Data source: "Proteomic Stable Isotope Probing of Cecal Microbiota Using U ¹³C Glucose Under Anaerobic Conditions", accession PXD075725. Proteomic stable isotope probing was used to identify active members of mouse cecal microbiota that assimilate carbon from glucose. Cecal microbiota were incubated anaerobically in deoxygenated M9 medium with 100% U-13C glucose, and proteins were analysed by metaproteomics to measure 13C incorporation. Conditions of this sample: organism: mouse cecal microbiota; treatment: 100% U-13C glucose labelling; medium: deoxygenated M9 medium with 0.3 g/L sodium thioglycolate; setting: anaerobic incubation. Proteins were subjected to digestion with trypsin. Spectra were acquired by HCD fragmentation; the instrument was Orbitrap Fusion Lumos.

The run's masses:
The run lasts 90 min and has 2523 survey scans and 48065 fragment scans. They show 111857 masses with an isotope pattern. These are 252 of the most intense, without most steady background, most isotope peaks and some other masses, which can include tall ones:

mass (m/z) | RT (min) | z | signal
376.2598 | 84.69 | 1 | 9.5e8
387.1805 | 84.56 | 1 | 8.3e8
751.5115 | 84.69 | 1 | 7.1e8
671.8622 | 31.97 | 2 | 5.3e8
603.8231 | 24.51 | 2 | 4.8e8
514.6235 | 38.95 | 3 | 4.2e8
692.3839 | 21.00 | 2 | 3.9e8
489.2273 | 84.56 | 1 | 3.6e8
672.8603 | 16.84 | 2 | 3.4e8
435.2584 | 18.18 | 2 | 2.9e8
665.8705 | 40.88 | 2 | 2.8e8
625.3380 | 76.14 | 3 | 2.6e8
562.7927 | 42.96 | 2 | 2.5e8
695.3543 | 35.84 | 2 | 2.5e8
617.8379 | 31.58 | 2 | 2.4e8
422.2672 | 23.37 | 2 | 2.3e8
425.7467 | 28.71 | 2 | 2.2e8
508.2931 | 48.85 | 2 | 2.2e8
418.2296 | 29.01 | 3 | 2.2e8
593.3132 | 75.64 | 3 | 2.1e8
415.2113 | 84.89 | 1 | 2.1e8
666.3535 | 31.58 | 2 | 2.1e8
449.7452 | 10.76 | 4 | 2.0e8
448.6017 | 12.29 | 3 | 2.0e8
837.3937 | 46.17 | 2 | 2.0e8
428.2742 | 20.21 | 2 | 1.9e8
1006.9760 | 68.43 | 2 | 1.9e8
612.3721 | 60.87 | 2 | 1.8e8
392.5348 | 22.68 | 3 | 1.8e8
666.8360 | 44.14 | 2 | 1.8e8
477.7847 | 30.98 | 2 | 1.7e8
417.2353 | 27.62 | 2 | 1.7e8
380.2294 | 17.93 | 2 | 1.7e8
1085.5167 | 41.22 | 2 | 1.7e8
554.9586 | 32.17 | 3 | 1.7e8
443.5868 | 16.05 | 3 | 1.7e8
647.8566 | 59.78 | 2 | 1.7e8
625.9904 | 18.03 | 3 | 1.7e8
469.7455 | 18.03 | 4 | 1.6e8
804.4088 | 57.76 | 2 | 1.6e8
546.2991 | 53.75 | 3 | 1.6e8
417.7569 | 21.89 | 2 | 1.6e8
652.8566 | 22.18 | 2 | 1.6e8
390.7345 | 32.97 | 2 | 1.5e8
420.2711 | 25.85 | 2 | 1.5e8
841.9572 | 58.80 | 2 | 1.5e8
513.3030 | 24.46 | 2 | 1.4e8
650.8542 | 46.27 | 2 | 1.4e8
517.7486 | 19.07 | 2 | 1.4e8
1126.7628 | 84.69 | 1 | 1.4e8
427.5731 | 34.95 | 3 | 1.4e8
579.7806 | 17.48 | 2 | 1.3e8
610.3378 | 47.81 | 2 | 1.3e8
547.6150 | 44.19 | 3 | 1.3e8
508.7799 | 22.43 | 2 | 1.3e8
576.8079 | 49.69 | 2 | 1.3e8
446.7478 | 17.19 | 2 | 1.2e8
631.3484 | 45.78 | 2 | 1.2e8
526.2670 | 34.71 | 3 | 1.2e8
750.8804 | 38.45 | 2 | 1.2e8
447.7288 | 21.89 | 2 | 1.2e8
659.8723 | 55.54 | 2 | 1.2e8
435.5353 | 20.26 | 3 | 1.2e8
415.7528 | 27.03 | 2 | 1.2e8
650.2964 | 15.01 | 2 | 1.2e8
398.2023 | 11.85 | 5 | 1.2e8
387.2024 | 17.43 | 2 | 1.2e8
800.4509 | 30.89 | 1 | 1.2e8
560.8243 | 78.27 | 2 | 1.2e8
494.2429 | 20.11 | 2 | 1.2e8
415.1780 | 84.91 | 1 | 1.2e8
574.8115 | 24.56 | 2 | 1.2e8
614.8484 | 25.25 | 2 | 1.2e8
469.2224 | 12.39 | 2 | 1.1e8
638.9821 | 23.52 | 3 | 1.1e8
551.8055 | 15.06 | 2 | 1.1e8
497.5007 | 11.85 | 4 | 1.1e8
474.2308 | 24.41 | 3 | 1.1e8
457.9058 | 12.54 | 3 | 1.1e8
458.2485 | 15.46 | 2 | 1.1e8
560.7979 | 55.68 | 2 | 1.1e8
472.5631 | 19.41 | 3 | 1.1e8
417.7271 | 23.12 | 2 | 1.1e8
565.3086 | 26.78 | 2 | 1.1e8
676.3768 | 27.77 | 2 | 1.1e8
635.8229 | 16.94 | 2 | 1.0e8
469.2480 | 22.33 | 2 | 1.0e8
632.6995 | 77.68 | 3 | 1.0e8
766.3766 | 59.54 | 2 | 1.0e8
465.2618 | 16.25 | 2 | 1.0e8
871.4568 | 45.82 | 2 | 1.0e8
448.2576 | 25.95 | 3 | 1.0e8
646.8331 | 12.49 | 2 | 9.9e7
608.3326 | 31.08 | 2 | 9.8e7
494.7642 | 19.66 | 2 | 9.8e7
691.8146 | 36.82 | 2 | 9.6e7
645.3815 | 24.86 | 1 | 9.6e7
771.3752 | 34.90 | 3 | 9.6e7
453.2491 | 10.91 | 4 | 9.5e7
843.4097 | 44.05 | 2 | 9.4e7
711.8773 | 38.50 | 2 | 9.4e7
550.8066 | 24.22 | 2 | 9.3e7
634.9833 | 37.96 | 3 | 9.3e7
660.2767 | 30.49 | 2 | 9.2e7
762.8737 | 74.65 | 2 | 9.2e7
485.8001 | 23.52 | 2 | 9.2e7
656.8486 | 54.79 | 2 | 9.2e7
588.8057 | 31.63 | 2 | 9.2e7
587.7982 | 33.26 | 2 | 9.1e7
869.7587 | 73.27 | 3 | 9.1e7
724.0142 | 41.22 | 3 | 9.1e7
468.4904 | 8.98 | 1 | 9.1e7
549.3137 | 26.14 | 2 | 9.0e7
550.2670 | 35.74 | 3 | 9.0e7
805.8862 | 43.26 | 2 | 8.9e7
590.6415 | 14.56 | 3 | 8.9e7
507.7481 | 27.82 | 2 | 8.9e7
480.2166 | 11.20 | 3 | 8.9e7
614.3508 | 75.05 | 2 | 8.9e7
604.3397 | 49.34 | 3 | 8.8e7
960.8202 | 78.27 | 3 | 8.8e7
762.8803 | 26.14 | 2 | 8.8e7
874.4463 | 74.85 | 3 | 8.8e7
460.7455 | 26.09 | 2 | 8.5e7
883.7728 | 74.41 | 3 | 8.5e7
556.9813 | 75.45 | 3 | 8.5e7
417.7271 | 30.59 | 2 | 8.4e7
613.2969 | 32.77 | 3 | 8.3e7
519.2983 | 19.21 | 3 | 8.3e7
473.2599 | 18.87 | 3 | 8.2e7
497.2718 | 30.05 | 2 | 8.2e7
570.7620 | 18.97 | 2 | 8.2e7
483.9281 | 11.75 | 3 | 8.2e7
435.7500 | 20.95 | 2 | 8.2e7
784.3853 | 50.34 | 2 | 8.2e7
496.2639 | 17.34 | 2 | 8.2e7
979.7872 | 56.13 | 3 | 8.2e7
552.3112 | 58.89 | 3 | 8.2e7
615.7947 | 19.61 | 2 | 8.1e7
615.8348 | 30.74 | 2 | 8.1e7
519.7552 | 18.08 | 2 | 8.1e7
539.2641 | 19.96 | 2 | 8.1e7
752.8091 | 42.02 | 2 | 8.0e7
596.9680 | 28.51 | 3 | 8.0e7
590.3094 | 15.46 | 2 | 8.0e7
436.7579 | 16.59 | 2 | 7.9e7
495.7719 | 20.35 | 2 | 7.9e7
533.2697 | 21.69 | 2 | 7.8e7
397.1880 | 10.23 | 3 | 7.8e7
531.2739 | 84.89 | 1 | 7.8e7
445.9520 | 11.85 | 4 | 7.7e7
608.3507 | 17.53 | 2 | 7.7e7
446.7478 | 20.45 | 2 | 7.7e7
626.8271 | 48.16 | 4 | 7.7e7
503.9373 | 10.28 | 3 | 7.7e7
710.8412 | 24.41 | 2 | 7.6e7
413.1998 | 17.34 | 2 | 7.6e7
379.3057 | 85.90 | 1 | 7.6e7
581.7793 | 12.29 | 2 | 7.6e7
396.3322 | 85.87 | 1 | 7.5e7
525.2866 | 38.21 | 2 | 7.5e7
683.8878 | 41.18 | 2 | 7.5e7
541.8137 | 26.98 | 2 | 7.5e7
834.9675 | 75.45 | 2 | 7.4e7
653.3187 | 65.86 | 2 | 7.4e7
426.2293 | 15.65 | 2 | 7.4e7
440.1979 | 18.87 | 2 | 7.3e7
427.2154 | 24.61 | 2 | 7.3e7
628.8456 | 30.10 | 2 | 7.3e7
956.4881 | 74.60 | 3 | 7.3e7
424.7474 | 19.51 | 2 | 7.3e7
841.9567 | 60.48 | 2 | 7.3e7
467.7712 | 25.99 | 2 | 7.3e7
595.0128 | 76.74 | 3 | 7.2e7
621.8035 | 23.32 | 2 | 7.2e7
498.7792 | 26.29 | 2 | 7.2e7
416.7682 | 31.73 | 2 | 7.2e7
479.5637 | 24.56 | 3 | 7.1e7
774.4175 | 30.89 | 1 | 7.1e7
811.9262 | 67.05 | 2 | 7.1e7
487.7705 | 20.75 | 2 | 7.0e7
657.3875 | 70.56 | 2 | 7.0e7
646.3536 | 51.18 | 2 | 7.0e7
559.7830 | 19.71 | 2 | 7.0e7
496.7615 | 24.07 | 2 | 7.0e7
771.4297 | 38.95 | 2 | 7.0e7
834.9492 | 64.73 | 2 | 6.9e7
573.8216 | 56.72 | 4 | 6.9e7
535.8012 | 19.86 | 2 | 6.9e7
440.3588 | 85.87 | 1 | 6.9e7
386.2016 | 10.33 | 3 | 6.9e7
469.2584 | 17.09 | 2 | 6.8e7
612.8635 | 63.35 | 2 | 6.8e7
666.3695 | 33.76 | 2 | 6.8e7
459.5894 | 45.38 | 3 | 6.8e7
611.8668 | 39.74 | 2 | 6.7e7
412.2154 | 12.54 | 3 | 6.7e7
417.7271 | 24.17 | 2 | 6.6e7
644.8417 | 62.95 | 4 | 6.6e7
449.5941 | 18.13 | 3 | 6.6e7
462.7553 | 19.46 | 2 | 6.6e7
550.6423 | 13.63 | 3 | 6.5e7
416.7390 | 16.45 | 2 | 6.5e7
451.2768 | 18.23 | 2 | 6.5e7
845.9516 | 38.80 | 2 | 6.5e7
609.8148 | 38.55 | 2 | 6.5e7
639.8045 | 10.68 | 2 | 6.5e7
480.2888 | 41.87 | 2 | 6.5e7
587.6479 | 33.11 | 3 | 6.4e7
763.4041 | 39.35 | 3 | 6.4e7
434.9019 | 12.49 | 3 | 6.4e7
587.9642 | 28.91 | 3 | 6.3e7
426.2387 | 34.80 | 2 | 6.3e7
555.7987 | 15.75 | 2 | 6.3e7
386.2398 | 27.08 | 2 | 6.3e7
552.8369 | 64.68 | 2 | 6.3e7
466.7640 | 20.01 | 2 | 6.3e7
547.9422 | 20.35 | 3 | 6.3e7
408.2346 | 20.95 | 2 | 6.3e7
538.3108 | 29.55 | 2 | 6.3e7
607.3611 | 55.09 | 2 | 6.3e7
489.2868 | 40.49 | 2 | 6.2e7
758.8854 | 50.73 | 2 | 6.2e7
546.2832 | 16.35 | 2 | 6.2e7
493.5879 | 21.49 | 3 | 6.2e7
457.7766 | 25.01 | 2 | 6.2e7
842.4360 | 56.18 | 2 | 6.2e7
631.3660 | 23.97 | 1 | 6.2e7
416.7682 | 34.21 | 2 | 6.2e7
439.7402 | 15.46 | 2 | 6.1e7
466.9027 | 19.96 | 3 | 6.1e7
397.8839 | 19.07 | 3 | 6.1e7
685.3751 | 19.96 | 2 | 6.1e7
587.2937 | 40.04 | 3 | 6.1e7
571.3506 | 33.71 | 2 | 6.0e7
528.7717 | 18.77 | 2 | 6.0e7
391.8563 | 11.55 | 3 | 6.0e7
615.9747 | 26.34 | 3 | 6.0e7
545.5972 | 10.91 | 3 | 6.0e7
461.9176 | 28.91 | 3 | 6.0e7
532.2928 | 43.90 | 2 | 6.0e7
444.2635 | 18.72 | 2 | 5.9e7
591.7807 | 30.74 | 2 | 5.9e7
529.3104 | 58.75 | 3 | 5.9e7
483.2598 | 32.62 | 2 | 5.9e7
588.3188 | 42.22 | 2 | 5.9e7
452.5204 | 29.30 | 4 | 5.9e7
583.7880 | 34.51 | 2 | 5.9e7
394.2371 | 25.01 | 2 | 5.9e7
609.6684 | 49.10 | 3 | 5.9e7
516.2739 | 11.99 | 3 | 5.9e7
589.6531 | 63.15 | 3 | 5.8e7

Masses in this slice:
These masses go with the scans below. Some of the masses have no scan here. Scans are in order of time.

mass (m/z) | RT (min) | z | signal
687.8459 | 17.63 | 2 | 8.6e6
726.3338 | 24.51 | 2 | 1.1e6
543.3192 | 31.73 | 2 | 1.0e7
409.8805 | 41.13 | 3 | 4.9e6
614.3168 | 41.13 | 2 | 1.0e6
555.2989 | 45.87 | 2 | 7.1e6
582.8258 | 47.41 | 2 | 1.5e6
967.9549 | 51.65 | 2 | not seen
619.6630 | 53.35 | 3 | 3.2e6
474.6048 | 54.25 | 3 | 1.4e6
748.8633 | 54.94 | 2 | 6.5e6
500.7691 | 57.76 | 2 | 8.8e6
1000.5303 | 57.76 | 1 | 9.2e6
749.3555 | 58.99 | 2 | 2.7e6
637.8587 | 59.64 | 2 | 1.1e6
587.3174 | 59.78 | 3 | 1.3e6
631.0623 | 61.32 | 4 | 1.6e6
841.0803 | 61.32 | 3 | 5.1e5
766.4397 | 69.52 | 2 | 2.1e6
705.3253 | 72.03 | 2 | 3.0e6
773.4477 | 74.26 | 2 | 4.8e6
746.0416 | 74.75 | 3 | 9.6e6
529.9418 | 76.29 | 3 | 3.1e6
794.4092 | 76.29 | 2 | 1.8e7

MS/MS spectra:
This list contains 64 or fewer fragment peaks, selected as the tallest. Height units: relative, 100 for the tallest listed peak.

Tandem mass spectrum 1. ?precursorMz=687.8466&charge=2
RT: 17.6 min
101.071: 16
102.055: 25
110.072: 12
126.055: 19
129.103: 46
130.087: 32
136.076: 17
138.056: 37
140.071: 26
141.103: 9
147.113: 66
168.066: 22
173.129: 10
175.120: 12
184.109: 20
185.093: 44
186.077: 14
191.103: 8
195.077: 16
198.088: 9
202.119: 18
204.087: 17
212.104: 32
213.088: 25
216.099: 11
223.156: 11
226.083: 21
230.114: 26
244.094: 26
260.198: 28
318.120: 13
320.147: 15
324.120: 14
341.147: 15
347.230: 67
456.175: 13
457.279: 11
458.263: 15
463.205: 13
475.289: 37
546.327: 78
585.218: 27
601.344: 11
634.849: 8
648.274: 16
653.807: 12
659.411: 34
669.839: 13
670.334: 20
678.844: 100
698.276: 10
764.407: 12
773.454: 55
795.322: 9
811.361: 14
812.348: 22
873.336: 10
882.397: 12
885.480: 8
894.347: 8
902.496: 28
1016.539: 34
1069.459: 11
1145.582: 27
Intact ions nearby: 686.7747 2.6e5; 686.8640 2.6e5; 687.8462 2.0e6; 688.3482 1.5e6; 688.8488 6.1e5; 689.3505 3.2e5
Leading candidate: QTENENLAQSIK
How sure: 0.99
Peak identities: 101.071 (a1), 102.055 (imm. E), 129.103 (y1-H2O), 130.087 (y1-NH3), 147.113 (y1), 198.088 (int. QS-H2O), 202.119 (a2), 212.104 (b2-H2O), 213.088 (b2-NH3), 216.099 (int. QS), 226.083 (int. EN-H2O), 230.114 (b2), 244.094 (int. EN), 260.198 (y2), 341.147 (b3-H2O), 347.230 (y3), 456.175 (b4-NH3), 457.279 (y4-H2O), 458.263 (y4-NH3), 475.289 (y4), 546.327 (y5), 585.218 (b5-NH3), 659.411 (y6), 678.844 (prec-H2O^2), 698.276 (b6-H2O), 773.454 (y7), 811.361 (b7-H2O), 812.348 (b7-NH3), 882.397 (b8-H2O), 902.496 (y8), 1016.539 (y9), 1145.582 (y10)

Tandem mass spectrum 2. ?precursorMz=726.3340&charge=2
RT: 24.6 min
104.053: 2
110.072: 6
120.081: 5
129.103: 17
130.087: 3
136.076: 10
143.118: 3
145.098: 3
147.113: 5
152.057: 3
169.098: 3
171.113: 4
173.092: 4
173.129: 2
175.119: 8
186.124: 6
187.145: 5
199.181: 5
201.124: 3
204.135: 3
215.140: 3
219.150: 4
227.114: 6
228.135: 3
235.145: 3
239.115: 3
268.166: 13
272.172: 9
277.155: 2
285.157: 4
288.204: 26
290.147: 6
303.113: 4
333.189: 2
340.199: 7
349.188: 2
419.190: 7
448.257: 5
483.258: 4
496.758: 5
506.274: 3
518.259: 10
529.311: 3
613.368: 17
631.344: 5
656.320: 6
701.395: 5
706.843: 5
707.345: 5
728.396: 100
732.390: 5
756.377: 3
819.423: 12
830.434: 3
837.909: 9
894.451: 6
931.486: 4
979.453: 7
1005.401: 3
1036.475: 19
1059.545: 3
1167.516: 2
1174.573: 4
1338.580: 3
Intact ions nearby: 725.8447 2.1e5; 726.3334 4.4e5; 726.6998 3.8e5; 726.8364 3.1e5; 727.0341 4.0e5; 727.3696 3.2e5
Leading candidate: IGGGMGC[+57.0215]STIVERD
How sure: 0.99
Peak identities: 104.053 (imm. M), 143.118 (a2), 171.113 (b2), 228.135 (b3), 285.157 (b4), 290.147 (y2), 419.190 (y3), 518.259 (y4), 631.344 (y5), 732.390 (y6), 819.423 (y7), 979.453 (y8), 1036.475 (y9), 1167.516 (y10), 1338.580 (y13)

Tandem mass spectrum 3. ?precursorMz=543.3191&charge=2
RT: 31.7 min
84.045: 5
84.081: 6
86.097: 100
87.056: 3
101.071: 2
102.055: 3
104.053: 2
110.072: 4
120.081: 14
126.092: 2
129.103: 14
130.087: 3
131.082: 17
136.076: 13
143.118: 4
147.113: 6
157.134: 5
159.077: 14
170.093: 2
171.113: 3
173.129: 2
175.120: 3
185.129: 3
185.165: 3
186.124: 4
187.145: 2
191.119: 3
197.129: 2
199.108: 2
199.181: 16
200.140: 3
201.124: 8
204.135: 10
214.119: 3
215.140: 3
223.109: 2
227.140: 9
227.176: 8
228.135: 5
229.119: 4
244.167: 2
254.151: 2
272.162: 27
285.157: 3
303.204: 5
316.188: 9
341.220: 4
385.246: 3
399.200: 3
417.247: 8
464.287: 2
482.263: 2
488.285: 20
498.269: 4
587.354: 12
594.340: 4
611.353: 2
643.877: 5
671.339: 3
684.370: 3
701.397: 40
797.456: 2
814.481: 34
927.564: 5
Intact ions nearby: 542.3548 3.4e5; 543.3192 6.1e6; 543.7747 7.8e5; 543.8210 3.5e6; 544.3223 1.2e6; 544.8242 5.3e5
Leading candidate: SAILNVANVGK
How sure: 0.99
Peak identities: 84.081 (imm. K-NH3), 86.097 (imm. L/I), 87.056 (imm. N), 129.103 (y1-H2O), 130.087 (y1-NH3), 131.082 (a2), 143.118 (int. VA-CO), 147.113 (y1), 157.134 (int. AI-CO), 159.077 (b2), 171.113 (int. VA), 185.129 (int. AI), 186.124 (y2-H2O), 199.181 (int. IL-CO), 200.140 (int. LN-CO), 204.135 (y2), 214.119 (int. NV), 227.176 (int. IL), 228.135 (int. LN), 244.167 (a3), 254.151 (b3-H2O), 272.162 (b3), 285.157 (int. NVA), 303.204 (y3), 341.220 (int. ILN), 385.246 (b4), 399.200 (int. NVAN), 417.247 (y4), 464.287 (y9^2), 482.263 (b5-NH3), 488.285 (y5), 587.354 (y6), 684.370 (y7-NH3), 701.397 (y7), 797.456 (y8-NH3), 814.481 (y8), 927.564 (y9)

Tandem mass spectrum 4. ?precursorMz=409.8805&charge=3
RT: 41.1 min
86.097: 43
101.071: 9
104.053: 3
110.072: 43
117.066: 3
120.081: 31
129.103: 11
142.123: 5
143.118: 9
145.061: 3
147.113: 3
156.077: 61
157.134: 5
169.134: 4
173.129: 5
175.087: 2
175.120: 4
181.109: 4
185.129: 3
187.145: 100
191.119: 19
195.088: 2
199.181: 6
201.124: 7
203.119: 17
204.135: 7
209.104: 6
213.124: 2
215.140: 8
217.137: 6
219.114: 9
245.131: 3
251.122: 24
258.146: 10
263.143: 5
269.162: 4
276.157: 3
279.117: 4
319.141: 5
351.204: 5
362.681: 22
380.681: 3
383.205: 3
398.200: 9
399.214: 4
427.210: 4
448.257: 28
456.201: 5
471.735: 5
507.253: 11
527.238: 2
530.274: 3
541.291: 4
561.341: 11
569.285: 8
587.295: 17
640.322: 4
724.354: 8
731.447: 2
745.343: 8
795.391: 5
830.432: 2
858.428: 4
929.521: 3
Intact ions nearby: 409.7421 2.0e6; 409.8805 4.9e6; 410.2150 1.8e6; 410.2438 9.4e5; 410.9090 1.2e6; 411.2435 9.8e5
Leading candidate: TLAFAHGFNIH
How sure: 0.99
Peak identities: 86.097 (imm. L/I), 110.072 (imm. H), 120.081 (imm. F), 156.077 (y1), 157.134 (int. LA-CO), 181.109 (int. AH-CO), 185.129 (int. LA), 187.145 (a2), 191.119 (int. AF-CO), 195.088 (int. HG), 209.104 (int. AH), 215.140 (b2), 219.114 (int. AF), 269.162 (y2), 319.141 (int. GFN), 362.681 (y6^2), 383.205 (y3), 398.200 (y7^2), 427.210 (int. AFAH), 456.201 (int. HGFN), 471.735 (y8^2), 507.253 (y9^2), 530.274 (y4), 587.295 (y5), 724.354 (y6), 795.391 (y7)

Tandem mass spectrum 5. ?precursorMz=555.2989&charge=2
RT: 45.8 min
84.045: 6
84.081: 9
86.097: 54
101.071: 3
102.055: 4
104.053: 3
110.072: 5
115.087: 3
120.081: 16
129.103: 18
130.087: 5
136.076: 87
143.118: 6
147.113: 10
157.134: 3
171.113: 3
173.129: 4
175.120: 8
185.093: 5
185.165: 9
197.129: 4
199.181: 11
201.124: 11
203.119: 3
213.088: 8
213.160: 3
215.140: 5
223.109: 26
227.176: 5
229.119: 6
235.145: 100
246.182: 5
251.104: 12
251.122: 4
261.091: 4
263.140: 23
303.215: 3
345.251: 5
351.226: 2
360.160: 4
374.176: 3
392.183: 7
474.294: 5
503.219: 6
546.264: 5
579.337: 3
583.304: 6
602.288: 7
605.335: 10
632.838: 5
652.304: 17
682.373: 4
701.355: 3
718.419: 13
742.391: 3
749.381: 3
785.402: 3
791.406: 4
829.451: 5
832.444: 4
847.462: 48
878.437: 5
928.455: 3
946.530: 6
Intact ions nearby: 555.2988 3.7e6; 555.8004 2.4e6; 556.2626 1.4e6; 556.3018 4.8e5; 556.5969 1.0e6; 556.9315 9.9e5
Leading candidate: YVEIMDIVK
How sure: 0.99
Peak identities: 84.045 (imm. E-H2O), 84.081 (imm. K-NH3), 86.097 (imm. L/I), 102.055 (imm. E), 104.053 (imm. M), 129.103 (y1-H2O), 130.087 (y1-NH3), 136.076 (imm. Y), 147.113 (y1), 185.165 (int. IV-CO), 201.124 (int. VE-CO), 213.160 (int. IV), 229.119 (int. VE), 235.145 (a2), 246.182 (y2), 263.140 (b2), 360.160 (int. IMD), 374.176 (b3-H2O), 392.183 (b3), 474.294 (y4), 605.335 (y5), 718.419 (y6), 829.451 (y7-H2O), 847.462 (y7), 946.530 (y8)

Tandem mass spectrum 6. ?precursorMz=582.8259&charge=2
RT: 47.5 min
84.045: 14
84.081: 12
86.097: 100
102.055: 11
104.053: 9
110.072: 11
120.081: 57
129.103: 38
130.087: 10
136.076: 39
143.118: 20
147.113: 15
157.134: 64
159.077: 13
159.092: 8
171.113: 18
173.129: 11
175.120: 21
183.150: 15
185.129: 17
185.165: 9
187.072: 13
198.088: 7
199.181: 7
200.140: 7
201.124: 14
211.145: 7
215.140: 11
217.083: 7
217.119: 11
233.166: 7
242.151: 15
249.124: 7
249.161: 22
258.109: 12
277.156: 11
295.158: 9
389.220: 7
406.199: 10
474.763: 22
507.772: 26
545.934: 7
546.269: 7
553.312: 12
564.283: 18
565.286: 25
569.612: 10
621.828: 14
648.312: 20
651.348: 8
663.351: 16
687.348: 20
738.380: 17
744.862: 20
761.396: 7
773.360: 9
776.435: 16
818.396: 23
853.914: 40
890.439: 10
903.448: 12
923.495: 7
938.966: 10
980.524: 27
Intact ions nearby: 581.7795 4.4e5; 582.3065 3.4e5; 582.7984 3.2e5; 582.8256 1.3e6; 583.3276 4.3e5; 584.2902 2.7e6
Leading candidate: AIGFLVGQTMK
How sure: 0.99
Peak identities: 84.045 (imm. Q-NH3), 84.081 (imm. K-NH3), 86.097 (imm. L/I), 104.053 (imm. M), 120.081 (imm. F), 129.103 (y1-H2O), 130.087 (y1-NH3), 147.113 (y1), 157.134 (a2), 185.129 (b2), 242.151 (b3), 389.220 (b4), 546.269 (y5-H2O), 564.283 (y5), 663.351 (y6), 776.435 (y7), 980.524 (y9)

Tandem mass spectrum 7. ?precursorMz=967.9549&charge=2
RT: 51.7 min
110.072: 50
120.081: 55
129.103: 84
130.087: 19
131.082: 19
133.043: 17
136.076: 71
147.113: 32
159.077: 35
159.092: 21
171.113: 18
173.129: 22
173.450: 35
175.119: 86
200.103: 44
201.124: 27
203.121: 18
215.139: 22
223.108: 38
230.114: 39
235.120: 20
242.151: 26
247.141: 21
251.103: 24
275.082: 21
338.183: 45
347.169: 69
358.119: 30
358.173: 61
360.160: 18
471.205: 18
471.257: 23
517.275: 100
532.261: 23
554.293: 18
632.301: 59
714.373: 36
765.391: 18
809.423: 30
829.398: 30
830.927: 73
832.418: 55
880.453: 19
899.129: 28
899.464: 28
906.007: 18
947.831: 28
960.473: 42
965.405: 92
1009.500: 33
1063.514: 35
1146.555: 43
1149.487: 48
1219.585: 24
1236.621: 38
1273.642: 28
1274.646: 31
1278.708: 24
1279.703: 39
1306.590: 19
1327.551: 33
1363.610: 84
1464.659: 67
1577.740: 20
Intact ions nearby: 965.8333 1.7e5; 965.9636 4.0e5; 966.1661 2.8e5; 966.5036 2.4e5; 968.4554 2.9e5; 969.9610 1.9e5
Leading candidate: SAAQLTGC[+57.0215]WQTVDGIGDR
How sure: 0.99
Peak identities: 131.082 (a2), 133.043 (imm. C(cam)), 159.077 (b2), 159.092 (imm. W), 175.119 (y1), 230.114 (b3), 347.169 (y3), 358.173 (b4), 471.257 (b5), 517.275 (y5), 554.293 (b6-H2O), 632.301 (y6), 832.418 (y8), 960.473 (y9), 1146.555 (y10), 1306.590 (y11), 1363.610 (y12), 1464.659 (y13), 1577.740 (y14)

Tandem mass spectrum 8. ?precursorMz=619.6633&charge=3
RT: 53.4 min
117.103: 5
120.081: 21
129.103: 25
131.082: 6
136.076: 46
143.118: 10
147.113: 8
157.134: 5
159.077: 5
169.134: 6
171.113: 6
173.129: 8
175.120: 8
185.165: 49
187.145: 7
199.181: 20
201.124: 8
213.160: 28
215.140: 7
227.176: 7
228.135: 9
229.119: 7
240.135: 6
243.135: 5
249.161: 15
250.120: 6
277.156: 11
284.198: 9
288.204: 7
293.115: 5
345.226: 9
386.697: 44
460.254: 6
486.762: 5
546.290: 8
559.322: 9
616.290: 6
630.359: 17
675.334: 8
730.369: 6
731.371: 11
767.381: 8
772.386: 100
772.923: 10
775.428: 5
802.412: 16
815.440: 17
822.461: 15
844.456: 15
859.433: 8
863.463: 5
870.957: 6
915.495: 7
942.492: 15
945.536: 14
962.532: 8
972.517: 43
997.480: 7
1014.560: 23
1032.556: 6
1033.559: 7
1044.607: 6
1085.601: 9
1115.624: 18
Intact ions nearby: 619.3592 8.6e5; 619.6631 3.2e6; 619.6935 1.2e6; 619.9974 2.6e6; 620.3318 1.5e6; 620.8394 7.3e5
Leading candidate: YGGKLPDAIGIPEEELR
How sure: 0.99
Peak identities: 136.076 (imm. Y), 175.120 (y1), 250.120 (a3), 284.198 (int. IGI), 288.204 (y2), 386.697 (y6^2), 486.762 (b10^2), 546.290 (y4), 675.334 (y5), 731.371 (b7), 772.386 (y6), 802.412 (b8), 915.495 (b9), 942.492 (y8), 972.517 (b10), 1085.601 (b11)
Probable co-eluting peptide: VLVATEKPFAAVAVDGIR, 3+, precursor 619.36. Ions: 213.160 (b2), 345.226 (y3), 460.254 (y4), 559.322 (y5), 630.359 (y6), 1115.624 (y11)

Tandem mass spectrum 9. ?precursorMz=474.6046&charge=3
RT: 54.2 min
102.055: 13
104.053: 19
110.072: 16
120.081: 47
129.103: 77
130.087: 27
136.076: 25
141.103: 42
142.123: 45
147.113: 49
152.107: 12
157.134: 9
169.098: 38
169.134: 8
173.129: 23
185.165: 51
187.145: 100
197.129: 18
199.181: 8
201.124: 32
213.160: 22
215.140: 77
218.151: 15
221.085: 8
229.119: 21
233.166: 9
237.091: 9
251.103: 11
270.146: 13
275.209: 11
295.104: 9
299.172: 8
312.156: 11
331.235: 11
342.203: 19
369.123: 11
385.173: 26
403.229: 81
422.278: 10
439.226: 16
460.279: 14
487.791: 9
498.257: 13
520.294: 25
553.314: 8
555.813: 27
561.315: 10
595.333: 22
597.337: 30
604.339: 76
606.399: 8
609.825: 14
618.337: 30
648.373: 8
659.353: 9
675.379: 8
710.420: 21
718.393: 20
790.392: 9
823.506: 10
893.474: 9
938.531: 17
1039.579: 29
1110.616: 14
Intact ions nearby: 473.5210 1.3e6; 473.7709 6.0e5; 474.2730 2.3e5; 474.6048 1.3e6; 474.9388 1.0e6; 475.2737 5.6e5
Leading candidate: ITPATDILHELAK
How sure: 0.99
Peak identities: 102.055 (imm. E), 110.072 (imm. H), 129.103 (y1-H2O), 130.087 (y1-NH3), 141.103 (int. PA-CO), 147.113 (y1), 169.098 (int. PA), 187.145 (a2), 197.129 (b2-H2O), 201.124 (y2-NH3), 215.140 (b2), 218.151 (y2), 229.119 (int. DI), 270.146 (int. TPA), 299.172 (y5^2), 331.235 (y3), 342.203 (int. DIL), 385.173 (int. PATD), 403.229 (y11^3), 460.279 (y4), 498.257 (int. PATDI), 520.294 (y9^2), 555.813 (y10^2), 595.333 (y11-H2O^2), 597.337 (y5), 604.339 (y11^2), 710.420 (y6), 823.506 (y7), 938.531 (y8), 1039.579 (y9), 1110.616 (y10)

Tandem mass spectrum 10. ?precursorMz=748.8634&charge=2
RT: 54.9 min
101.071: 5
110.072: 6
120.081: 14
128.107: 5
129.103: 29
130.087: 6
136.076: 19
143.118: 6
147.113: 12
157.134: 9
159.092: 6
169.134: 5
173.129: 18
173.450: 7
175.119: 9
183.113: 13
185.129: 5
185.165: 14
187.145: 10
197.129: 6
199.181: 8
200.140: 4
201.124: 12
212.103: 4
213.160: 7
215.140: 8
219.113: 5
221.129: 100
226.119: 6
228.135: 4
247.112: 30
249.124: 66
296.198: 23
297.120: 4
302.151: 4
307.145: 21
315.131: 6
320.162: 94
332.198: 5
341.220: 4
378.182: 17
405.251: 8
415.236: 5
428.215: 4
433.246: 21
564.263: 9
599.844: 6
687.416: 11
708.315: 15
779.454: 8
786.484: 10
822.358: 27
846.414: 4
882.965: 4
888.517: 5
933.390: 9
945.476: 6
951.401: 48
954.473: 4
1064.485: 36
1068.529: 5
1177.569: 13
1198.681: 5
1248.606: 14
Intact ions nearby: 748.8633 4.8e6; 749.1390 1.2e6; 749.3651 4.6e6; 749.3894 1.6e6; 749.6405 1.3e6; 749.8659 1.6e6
Leading candidate: TFALIENGSWAC[+57.0215]K
How sure: 0.99
Peak identities: 120.081 (imm. F), 129.103 (y1-H2O), 130.087 (y1-NH3), 147.113 (y1), 157.134 (int. AL-CO), 159.092 (imm. W), 185.129 (int. AL), 219.113 (int. FA), 221.129 (a2), 249.124 (b2), 302.151 (b3-H2O), 307.145 (y2), 320.162 (b3), 332.198 (int. FAL), 378.182 (y3), 405.251 (a4), 415.236 (b4-H2O), 433.246 (b4), 564.263 (y4), 708.315 (y6), 822.358 (y7), 933.390 (y8-H2O), 951.401 (y8), 1064.485 (y9), 1177.569 (y10), 1248.606 (y11)

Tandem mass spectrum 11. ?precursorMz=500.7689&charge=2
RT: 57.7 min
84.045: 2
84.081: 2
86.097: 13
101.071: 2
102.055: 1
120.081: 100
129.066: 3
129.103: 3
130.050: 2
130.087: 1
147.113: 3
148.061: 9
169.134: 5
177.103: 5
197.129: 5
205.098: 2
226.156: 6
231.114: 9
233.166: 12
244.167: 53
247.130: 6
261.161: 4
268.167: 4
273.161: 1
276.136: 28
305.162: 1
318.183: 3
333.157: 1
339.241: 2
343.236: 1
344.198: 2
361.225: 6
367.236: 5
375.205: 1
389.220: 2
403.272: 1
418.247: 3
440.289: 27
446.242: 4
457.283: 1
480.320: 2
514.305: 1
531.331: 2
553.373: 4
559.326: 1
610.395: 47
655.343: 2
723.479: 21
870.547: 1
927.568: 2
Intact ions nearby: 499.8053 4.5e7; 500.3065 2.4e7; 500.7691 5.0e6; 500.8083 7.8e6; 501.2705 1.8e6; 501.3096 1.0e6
Leading candidate: QNDILAVVE
How sure: 0.90
Peak identities: 84.045 (imm. E-H2O), 86.097 (imm. L/I), 101.071 (a1), 102.055 (imm. E), 130.050 (y1-H2O), 148.061 (y1), 247.130 (y2), 655.343 (b6)
Probable co-eluting peptide: AGFLGIPVPK, 2+, precursor 499.81. Ions: 129.066 (b2), 147.113 (y1), 244.167 (y2), 276.136 (b3), 343.236 (y3), 389.220 (b4), 440.289 (y4), 446.242 (b5), 553.373 (y5), 559.326 (b6), 610.395 (y6), 723.479 (y7), 870.547 (y8), 927.568 (y9)

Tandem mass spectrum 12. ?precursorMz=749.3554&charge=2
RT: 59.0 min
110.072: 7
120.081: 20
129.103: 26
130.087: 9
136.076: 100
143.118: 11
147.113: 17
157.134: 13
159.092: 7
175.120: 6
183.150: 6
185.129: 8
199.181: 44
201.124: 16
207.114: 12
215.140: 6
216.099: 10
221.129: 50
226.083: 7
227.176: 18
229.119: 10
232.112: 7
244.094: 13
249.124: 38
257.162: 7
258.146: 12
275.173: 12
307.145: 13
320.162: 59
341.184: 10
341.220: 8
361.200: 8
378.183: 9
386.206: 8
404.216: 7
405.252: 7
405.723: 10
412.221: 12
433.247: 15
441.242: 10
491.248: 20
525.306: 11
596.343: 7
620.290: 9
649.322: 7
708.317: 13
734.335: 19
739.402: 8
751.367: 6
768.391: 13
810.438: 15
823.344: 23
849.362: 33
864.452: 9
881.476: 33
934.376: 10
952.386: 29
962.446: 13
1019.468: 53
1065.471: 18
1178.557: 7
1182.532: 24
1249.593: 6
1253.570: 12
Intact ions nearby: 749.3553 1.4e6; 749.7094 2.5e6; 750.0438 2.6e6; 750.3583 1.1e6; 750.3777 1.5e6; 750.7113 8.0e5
Against scan 10, the neutral mass is about 0.98 Da heavier. Recurring here: scan 10's b2, b3, b4, y1, y2, y3 and y6. Shifted by that mass: that scan's y7 to 823.344, y8 to 952.386, y9 to 1065.471, y10 to 1178.557, y11 to 1249.593.
Leading candidate: TFALIEN[+0.9840]GSWAC[+57.0215]K
How sure: 0.99
Peak identities: 120.081 (imm. F), 129.103 (y1-H2O), 130.087 (y1-NH3), 147.113 (y1), 159.092 (imm. W), 221.129 (a2), 249.124 (b2), 307.145 (y2), 320.162 (b3), 378.183 (y3), 405.252 (a4), 433.247 (b4), 708.317 (y6), 823.344 (y7), 934.376 (y8-H2O), 952.386 (y8), 1065.471 (y9), 1178.557 (y10), 1249.593 (y11)

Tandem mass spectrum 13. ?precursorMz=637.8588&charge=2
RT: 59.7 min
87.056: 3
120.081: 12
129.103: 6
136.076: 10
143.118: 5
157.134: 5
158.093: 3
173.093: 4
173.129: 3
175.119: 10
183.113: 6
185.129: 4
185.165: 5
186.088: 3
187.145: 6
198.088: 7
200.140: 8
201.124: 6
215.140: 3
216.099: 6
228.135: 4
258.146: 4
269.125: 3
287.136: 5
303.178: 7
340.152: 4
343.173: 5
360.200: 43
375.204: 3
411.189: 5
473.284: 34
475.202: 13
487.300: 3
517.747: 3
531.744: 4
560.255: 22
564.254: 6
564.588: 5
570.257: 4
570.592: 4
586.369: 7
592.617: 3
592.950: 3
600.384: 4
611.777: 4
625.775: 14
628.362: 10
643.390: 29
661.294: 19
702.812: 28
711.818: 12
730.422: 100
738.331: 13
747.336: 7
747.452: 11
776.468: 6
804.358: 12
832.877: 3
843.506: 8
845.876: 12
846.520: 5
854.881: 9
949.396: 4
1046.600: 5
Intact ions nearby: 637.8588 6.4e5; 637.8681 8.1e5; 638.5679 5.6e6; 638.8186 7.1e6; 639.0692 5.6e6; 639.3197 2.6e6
Leading candidate: not identified
Part of the spectrum fits: IATHC[+57.0215]HNDLGMATANTISGILGGAR, 4+, precursor 638.57. Ions: 175.119 (y1), 185.129 (b2), 303.178 (y3), 360.200 (y4), 473.284 (y5), 586.369 (y6), 643.390 (y7), 730.422 (y8), 843.506 (y9), 949.396 (b8)

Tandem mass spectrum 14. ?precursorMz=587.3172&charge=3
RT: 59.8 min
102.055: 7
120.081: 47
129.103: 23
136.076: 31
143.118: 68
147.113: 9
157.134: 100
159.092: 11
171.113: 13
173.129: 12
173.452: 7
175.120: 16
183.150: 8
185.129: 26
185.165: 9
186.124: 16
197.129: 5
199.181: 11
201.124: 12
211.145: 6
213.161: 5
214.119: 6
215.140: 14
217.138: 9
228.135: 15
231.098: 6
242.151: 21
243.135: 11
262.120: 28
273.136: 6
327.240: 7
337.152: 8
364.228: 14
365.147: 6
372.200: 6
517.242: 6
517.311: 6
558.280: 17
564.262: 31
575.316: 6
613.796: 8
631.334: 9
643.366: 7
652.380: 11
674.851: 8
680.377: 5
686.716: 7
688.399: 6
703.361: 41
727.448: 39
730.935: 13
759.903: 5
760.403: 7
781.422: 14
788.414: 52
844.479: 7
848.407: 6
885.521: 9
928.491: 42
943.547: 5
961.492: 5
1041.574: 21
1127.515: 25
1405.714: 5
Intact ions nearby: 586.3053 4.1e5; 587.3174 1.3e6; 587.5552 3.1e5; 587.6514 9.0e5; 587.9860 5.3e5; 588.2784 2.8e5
Leading candidate: AIGIGSGYIFETTFKR
How sure: 0.99
Peak identities: 102.055 (imm. E), 120.081 (imm. F), 136.076 (imm. Y), 143.118 (int. IG-CO), 157.134 (a2), 171.113 (int. IG), 175.120 (y1), 185.129 (b2), 228.135 (int. GIG), 231.098 (int. ET), 242.151 (b3), 365.147 (int. GSGY), 631.334 (y10^2), 652.380 (y5), 674.851 (y11^2), 703.361 (y12^2), 759.903 (y13^2), 760.403 (y13^2 M+1), 781.422 (y6), 788.414 (y14^2), 928.491 (y7), 1041.574 (y8), 1405.714 (y12)

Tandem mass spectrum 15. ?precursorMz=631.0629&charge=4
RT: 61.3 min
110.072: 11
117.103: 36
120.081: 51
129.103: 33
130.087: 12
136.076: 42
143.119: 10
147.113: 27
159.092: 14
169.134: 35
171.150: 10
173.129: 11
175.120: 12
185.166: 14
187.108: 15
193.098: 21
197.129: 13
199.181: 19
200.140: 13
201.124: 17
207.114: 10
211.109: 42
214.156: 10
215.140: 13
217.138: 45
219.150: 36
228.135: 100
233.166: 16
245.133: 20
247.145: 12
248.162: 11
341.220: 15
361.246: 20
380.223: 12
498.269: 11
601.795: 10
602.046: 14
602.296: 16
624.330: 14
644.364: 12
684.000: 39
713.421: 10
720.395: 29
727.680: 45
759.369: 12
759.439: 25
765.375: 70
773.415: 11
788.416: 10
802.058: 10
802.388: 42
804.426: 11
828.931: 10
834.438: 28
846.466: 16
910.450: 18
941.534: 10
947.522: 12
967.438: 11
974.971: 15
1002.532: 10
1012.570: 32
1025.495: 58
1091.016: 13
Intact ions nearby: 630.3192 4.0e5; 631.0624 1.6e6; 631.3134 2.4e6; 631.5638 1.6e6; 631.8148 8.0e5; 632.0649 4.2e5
Leading candidate: VQLMTEDEAKEYHINPFDLTK
How sure: 0.99
Peak identities: 110.072 (imm. H), 120.081 (imm. F), 129.103 (y1-H2O), 130.087 (y1-NH3), 136.076 (imm. Y), 147.113 (y1), 197.129 (int. LT-H2O), 200.140 (a2), 211.109 (b2-NH3), 215.140 (int. LT), 217.138 (int. LM-CO), 228.135 (b2), 245.133 (int. LM), 248.162 (y2), 341.220 (b3), 361.246 (y3), 624.330 (y10^2), 684.000 (y17^3), 720.395 (y6), 727.680 (y18^3), 765.375 (y19^3), 788.416 (y13^2), 834.438 (y7), 910.450 (y15^2), 947.522 (y8), 974.971 (y16^2), 1025.495 (y17^2), 1091.016 (y18^2)

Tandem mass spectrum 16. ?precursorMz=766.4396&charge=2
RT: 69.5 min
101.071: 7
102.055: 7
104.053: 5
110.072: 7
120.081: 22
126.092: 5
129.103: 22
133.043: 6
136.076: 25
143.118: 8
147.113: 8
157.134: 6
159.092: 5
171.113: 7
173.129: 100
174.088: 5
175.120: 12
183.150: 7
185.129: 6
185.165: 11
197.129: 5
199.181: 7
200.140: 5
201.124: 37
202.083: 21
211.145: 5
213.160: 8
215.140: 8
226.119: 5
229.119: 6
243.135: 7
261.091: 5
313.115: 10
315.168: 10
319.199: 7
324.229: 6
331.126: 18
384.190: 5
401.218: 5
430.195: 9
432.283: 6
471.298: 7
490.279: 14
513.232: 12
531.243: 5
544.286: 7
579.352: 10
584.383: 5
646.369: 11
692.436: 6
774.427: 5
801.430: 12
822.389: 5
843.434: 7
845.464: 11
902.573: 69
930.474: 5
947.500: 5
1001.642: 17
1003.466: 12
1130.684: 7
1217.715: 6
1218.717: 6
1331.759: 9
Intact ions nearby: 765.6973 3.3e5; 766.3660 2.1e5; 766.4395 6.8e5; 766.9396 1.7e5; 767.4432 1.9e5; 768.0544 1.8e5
Leading candidate: TVNSEVPIIFLTAK
How sure: 0.99
Peak identities: 102.055 (imm. E), 120.081 (imm. F), 129.103 (y1-H2O), 147.113 (y1), 173.129 (a2), 174.088 (int. NS-CO), 183.150 (int. PI-CO), 197.129 (int. VP), 200.140 (y2-H2O), 201.124 (b2), 202.083 (int. NS), 211.145 (int. PI), 215.140 (int. LT), 229.119 (int. EV), 313.115 (int. NSE-H2O), 315.168 (b3), 319.199 (y3), 324.229 (int. PII), 331.126 (int. NSE), 384.190 (b4-H2O), 430.195 (int. VNSE), 432.283 (y4), 471.298 (int. PIIF), 513.232 (b5-H2O), 531.243 (b5), 579.352 (y5), 584.383 (int. PIIFL), 692.436 (y6), 902.573 (y8), 1001.642 (y9), 1130.684 (y10), 1217.715 (y11), 1218.717 (y11 M+1), 1331.759 (y12)

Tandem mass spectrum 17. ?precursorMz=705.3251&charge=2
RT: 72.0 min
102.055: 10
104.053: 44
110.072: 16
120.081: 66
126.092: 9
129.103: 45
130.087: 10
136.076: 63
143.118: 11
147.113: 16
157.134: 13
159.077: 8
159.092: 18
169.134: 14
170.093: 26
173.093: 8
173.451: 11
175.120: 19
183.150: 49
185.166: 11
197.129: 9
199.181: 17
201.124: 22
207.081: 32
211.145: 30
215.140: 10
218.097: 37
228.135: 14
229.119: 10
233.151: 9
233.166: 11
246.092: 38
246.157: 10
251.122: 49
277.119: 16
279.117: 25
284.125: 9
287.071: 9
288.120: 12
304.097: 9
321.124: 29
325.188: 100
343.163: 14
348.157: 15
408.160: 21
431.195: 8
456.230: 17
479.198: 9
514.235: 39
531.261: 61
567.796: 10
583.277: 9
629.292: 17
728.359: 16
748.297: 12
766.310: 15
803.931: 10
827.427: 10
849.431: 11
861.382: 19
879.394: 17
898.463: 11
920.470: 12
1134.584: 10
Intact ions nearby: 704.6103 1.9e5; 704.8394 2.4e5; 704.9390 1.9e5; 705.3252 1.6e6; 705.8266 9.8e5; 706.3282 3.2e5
Leading candidate: no reliable match

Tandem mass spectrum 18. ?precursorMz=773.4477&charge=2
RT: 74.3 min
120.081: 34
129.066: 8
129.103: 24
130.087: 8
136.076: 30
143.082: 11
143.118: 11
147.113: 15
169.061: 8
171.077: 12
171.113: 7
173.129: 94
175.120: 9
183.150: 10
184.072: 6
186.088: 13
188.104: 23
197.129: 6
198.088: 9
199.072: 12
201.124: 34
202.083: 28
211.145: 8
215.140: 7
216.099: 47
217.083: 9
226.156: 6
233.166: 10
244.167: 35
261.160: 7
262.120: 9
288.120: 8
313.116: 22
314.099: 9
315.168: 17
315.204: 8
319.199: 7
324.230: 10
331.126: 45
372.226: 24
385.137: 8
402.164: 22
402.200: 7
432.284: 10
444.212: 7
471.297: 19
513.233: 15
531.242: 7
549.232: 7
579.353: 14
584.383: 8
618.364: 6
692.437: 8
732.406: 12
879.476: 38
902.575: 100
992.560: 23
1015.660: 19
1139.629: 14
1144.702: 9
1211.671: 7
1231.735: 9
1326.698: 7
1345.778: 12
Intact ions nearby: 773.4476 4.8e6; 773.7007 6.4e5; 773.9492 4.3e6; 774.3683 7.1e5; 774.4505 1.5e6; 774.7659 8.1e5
Leading candidate: unidentified

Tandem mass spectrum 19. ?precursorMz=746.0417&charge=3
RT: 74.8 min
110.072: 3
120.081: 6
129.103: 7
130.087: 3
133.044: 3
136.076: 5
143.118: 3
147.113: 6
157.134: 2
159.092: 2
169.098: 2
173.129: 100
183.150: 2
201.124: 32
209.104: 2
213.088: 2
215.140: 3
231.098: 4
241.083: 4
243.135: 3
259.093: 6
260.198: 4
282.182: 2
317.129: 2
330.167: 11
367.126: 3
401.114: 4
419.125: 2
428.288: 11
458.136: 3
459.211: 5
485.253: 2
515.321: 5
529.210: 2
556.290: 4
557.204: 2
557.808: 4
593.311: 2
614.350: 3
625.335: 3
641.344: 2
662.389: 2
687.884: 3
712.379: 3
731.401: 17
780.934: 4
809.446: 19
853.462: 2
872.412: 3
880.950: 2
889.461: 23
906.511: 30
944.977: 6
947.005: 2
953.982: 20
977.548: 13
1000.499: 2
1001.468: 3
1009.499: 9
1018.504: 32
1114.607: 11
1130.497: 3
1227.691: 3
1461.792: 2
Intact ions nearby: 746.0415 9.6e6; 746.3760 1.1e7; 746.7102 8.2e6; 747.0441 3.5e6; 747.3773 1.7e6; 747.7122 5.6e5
Leading candidate: SLEEC[+57.0215]GVSFLHAPFFSPALK
How sure: 0.99
Peak identities: 110.072 (imm. H), 120.081 (imm. F), 129.103 (y1-H2O), 130.087 (y1-NH3), 133.044 (imm. C(cam)), 147.113 (y1), 169.098 (int. AP), 173.129 (a2), 201.124 (b2), 209.104 (int. HA), 215.140 (int. LE-CO), 231.098 (int. EE-CO), 241.083 (int. EE-H2O), 243.135 (int. LE), 259.093 (int. EE), 260.198 (y2), 282.182 (int. PAL), 317.129 (int. C[+57.0215]GV), 330.167 (b3), 401.114 (int. EEC[+57.0215]-H2O), 419.125 (int. EEC[+57.0215]), 428.288 (y4), 459.211 (b4), 485.253 (int. SFLH), 515.321 (y5), 557.808 (y10^2), 614.350 (y11^2), 662.389 (y6), 687.884 (y12^2), 731.401 (y13^2), 780.934 (y14^2), 880.950 (y16-NH3^2), 889.461 (y16^2), 906.511 (y8), 944.977 (y17-H2O^2), 953.982 (y17^2), 977.548 (y9), 1009.499 (y18-H2O^2), 1018.504 (y18^2), 1114.607 (y10), 1227.691 (y11), 1461.792 (y13)

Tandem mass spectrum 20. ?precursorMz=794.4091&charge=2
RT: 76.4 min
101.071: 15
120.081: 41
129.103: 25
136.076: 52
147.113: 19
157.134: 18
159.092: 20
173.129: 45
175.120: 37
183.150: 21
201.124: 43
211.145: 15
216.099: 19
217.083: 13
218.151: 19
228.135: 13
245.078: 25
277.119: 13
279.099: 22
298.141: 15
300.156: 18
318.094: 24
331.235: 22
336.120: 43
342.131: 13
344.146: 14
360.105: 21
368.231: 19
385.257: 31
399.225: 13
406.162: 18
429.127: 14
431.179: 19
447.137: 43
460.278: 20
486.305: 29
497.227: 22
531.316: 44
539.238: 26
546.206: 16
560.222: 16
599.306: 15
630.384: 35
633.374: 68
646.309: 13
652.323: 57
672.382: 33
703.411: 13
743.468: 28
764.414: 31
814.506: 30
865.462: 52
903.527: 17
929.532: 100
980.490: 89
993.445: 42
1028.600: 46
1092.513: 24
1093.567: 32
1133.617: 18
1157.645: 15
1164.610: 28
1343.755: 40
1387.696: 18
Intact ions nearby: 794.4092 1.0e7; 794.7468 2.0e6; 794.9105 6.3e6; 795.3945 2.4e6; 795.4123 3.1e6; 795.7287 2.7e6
Leading candidate: ISDDEVDALVAELAK
How sure: 0.99
Peak identities: 129.103 (y1-H2O), 147.113 (y1), 173.129 (a2), 201.124 (b2), 218.151 (y2), 298.141 (b3-H2O), 300.156 (int. DAL), 318.094 (int. SDD), 331.235 (y3), 344.146 (int. DEV), 360.105 (int. DDE), 399.225 (int. VDAL), 431.179 (b4), 447.137 (int. SDDE), 460.278 (y4), 531.316 (y5), 560.222 (b5), 630.384 (y6), 743.468 (y7), 814.506 (y8), 929.532 (y9), 1028.600 (y10), 1157.645 (y11), 1387.696 (y13)

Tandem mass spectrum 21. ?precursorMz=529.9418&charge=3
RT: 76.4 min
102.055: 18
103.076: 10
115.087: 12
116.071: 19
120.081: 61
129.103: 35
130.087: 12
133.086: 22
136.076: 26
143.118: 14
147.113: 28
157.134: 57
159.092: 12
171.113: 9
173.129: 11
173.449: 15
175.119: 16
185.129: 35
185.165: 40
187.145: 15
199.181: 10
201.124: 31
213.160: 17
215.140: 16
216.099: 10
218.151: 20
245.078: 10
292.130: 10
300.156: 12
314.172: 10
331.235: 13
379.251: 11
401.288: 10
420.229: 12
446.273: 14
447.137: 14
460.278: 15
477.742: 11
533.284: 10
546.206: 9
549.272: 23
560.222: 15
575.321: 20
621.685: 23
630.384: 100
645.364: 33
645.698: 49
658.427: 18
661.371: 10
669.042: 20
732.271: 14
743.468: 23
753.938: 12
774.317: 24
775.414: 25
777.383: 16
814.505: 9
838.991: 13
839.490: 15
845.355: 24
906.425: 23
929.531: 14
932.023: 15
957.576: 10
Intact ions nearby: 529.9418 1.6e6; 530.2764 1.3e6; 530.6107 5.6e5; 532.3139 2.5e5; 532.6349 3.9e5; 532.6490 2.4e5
Same neutral mass as scan 20, at another charge and at about the same time. Shared peaks include scan 20's y1, y2, y3, y4, y6, y7, y8 and y9.
Leading candidate: ISDDEVDALVAELAK
How sure: 0.99
Peak identities: 102.055 (imm. E), 129.103 (y1-H2O), 130.087 (y1-NH3), 147.113 (y1), 173.129 (a2), 201.124 (b2), 218.151 (y2), 300.156 (int. DAL), 314.172 (int. AEL), 331.235 (y3), 447.137 (int. SDDE), 460.278 (y4), 560.222 (b5), 630.384 (y6), 743.468 (y7), 774.317 (b7), 814.505 (y8), 845.355 (b8), 929.531 (y9)

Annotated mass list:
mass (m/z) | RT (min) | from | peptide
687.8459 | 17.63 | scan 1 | QTENENLAQSIK
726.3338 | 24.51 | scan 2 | IGGGMGC[+57.0215]STIVERD
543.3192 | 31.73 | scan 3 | SAILNVANVGK
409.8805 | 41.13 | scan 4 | TLAFAHGFNIH
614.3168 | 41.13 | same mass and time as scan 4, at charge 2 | TLAFAHGFNIH
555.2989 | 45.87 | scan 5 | YVEIMDIVK
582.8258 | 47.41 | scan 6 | AIGFLVGQTMK
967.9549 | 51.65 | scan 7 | SAAQLTGC[+57.0215]WQTVDGIGDR
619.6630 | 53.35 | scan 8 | YGGKLPDAIGIPEEELR
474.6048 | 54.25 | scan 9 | ITPATDILHELAK
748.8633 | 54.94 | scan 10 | TFALIENGSWAC[+57.0215]K
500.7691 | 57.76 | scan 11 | QNDILAVVE
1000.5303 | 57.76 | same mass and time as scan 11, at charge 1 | QNDILAVVE
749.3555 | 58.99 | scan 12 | TFALIEN[+0.9840]GSWAC[+57.0215]K
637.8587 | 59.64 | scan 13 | no label
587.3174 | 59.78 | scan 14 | AIGIGSGYIFETTFKR
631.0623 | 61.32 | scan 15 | VQLMTEDEAKEYHINPFDLTK
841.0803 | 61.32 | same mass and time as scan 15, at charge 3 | VQLMTEDEAKEYHINPFDLTK
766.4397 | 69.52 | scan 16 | TVNSEVPIIFLTAK
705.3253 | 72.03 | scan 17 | no label
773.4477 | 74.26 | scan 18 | no label
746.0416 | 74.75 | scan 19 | SLEEC[+57.0215]GVSFLHAPFFSPALK
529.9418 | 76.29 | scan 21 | ISDDEVDALVAELAK
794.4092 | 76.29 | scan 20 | ISDDEVDALVAELAK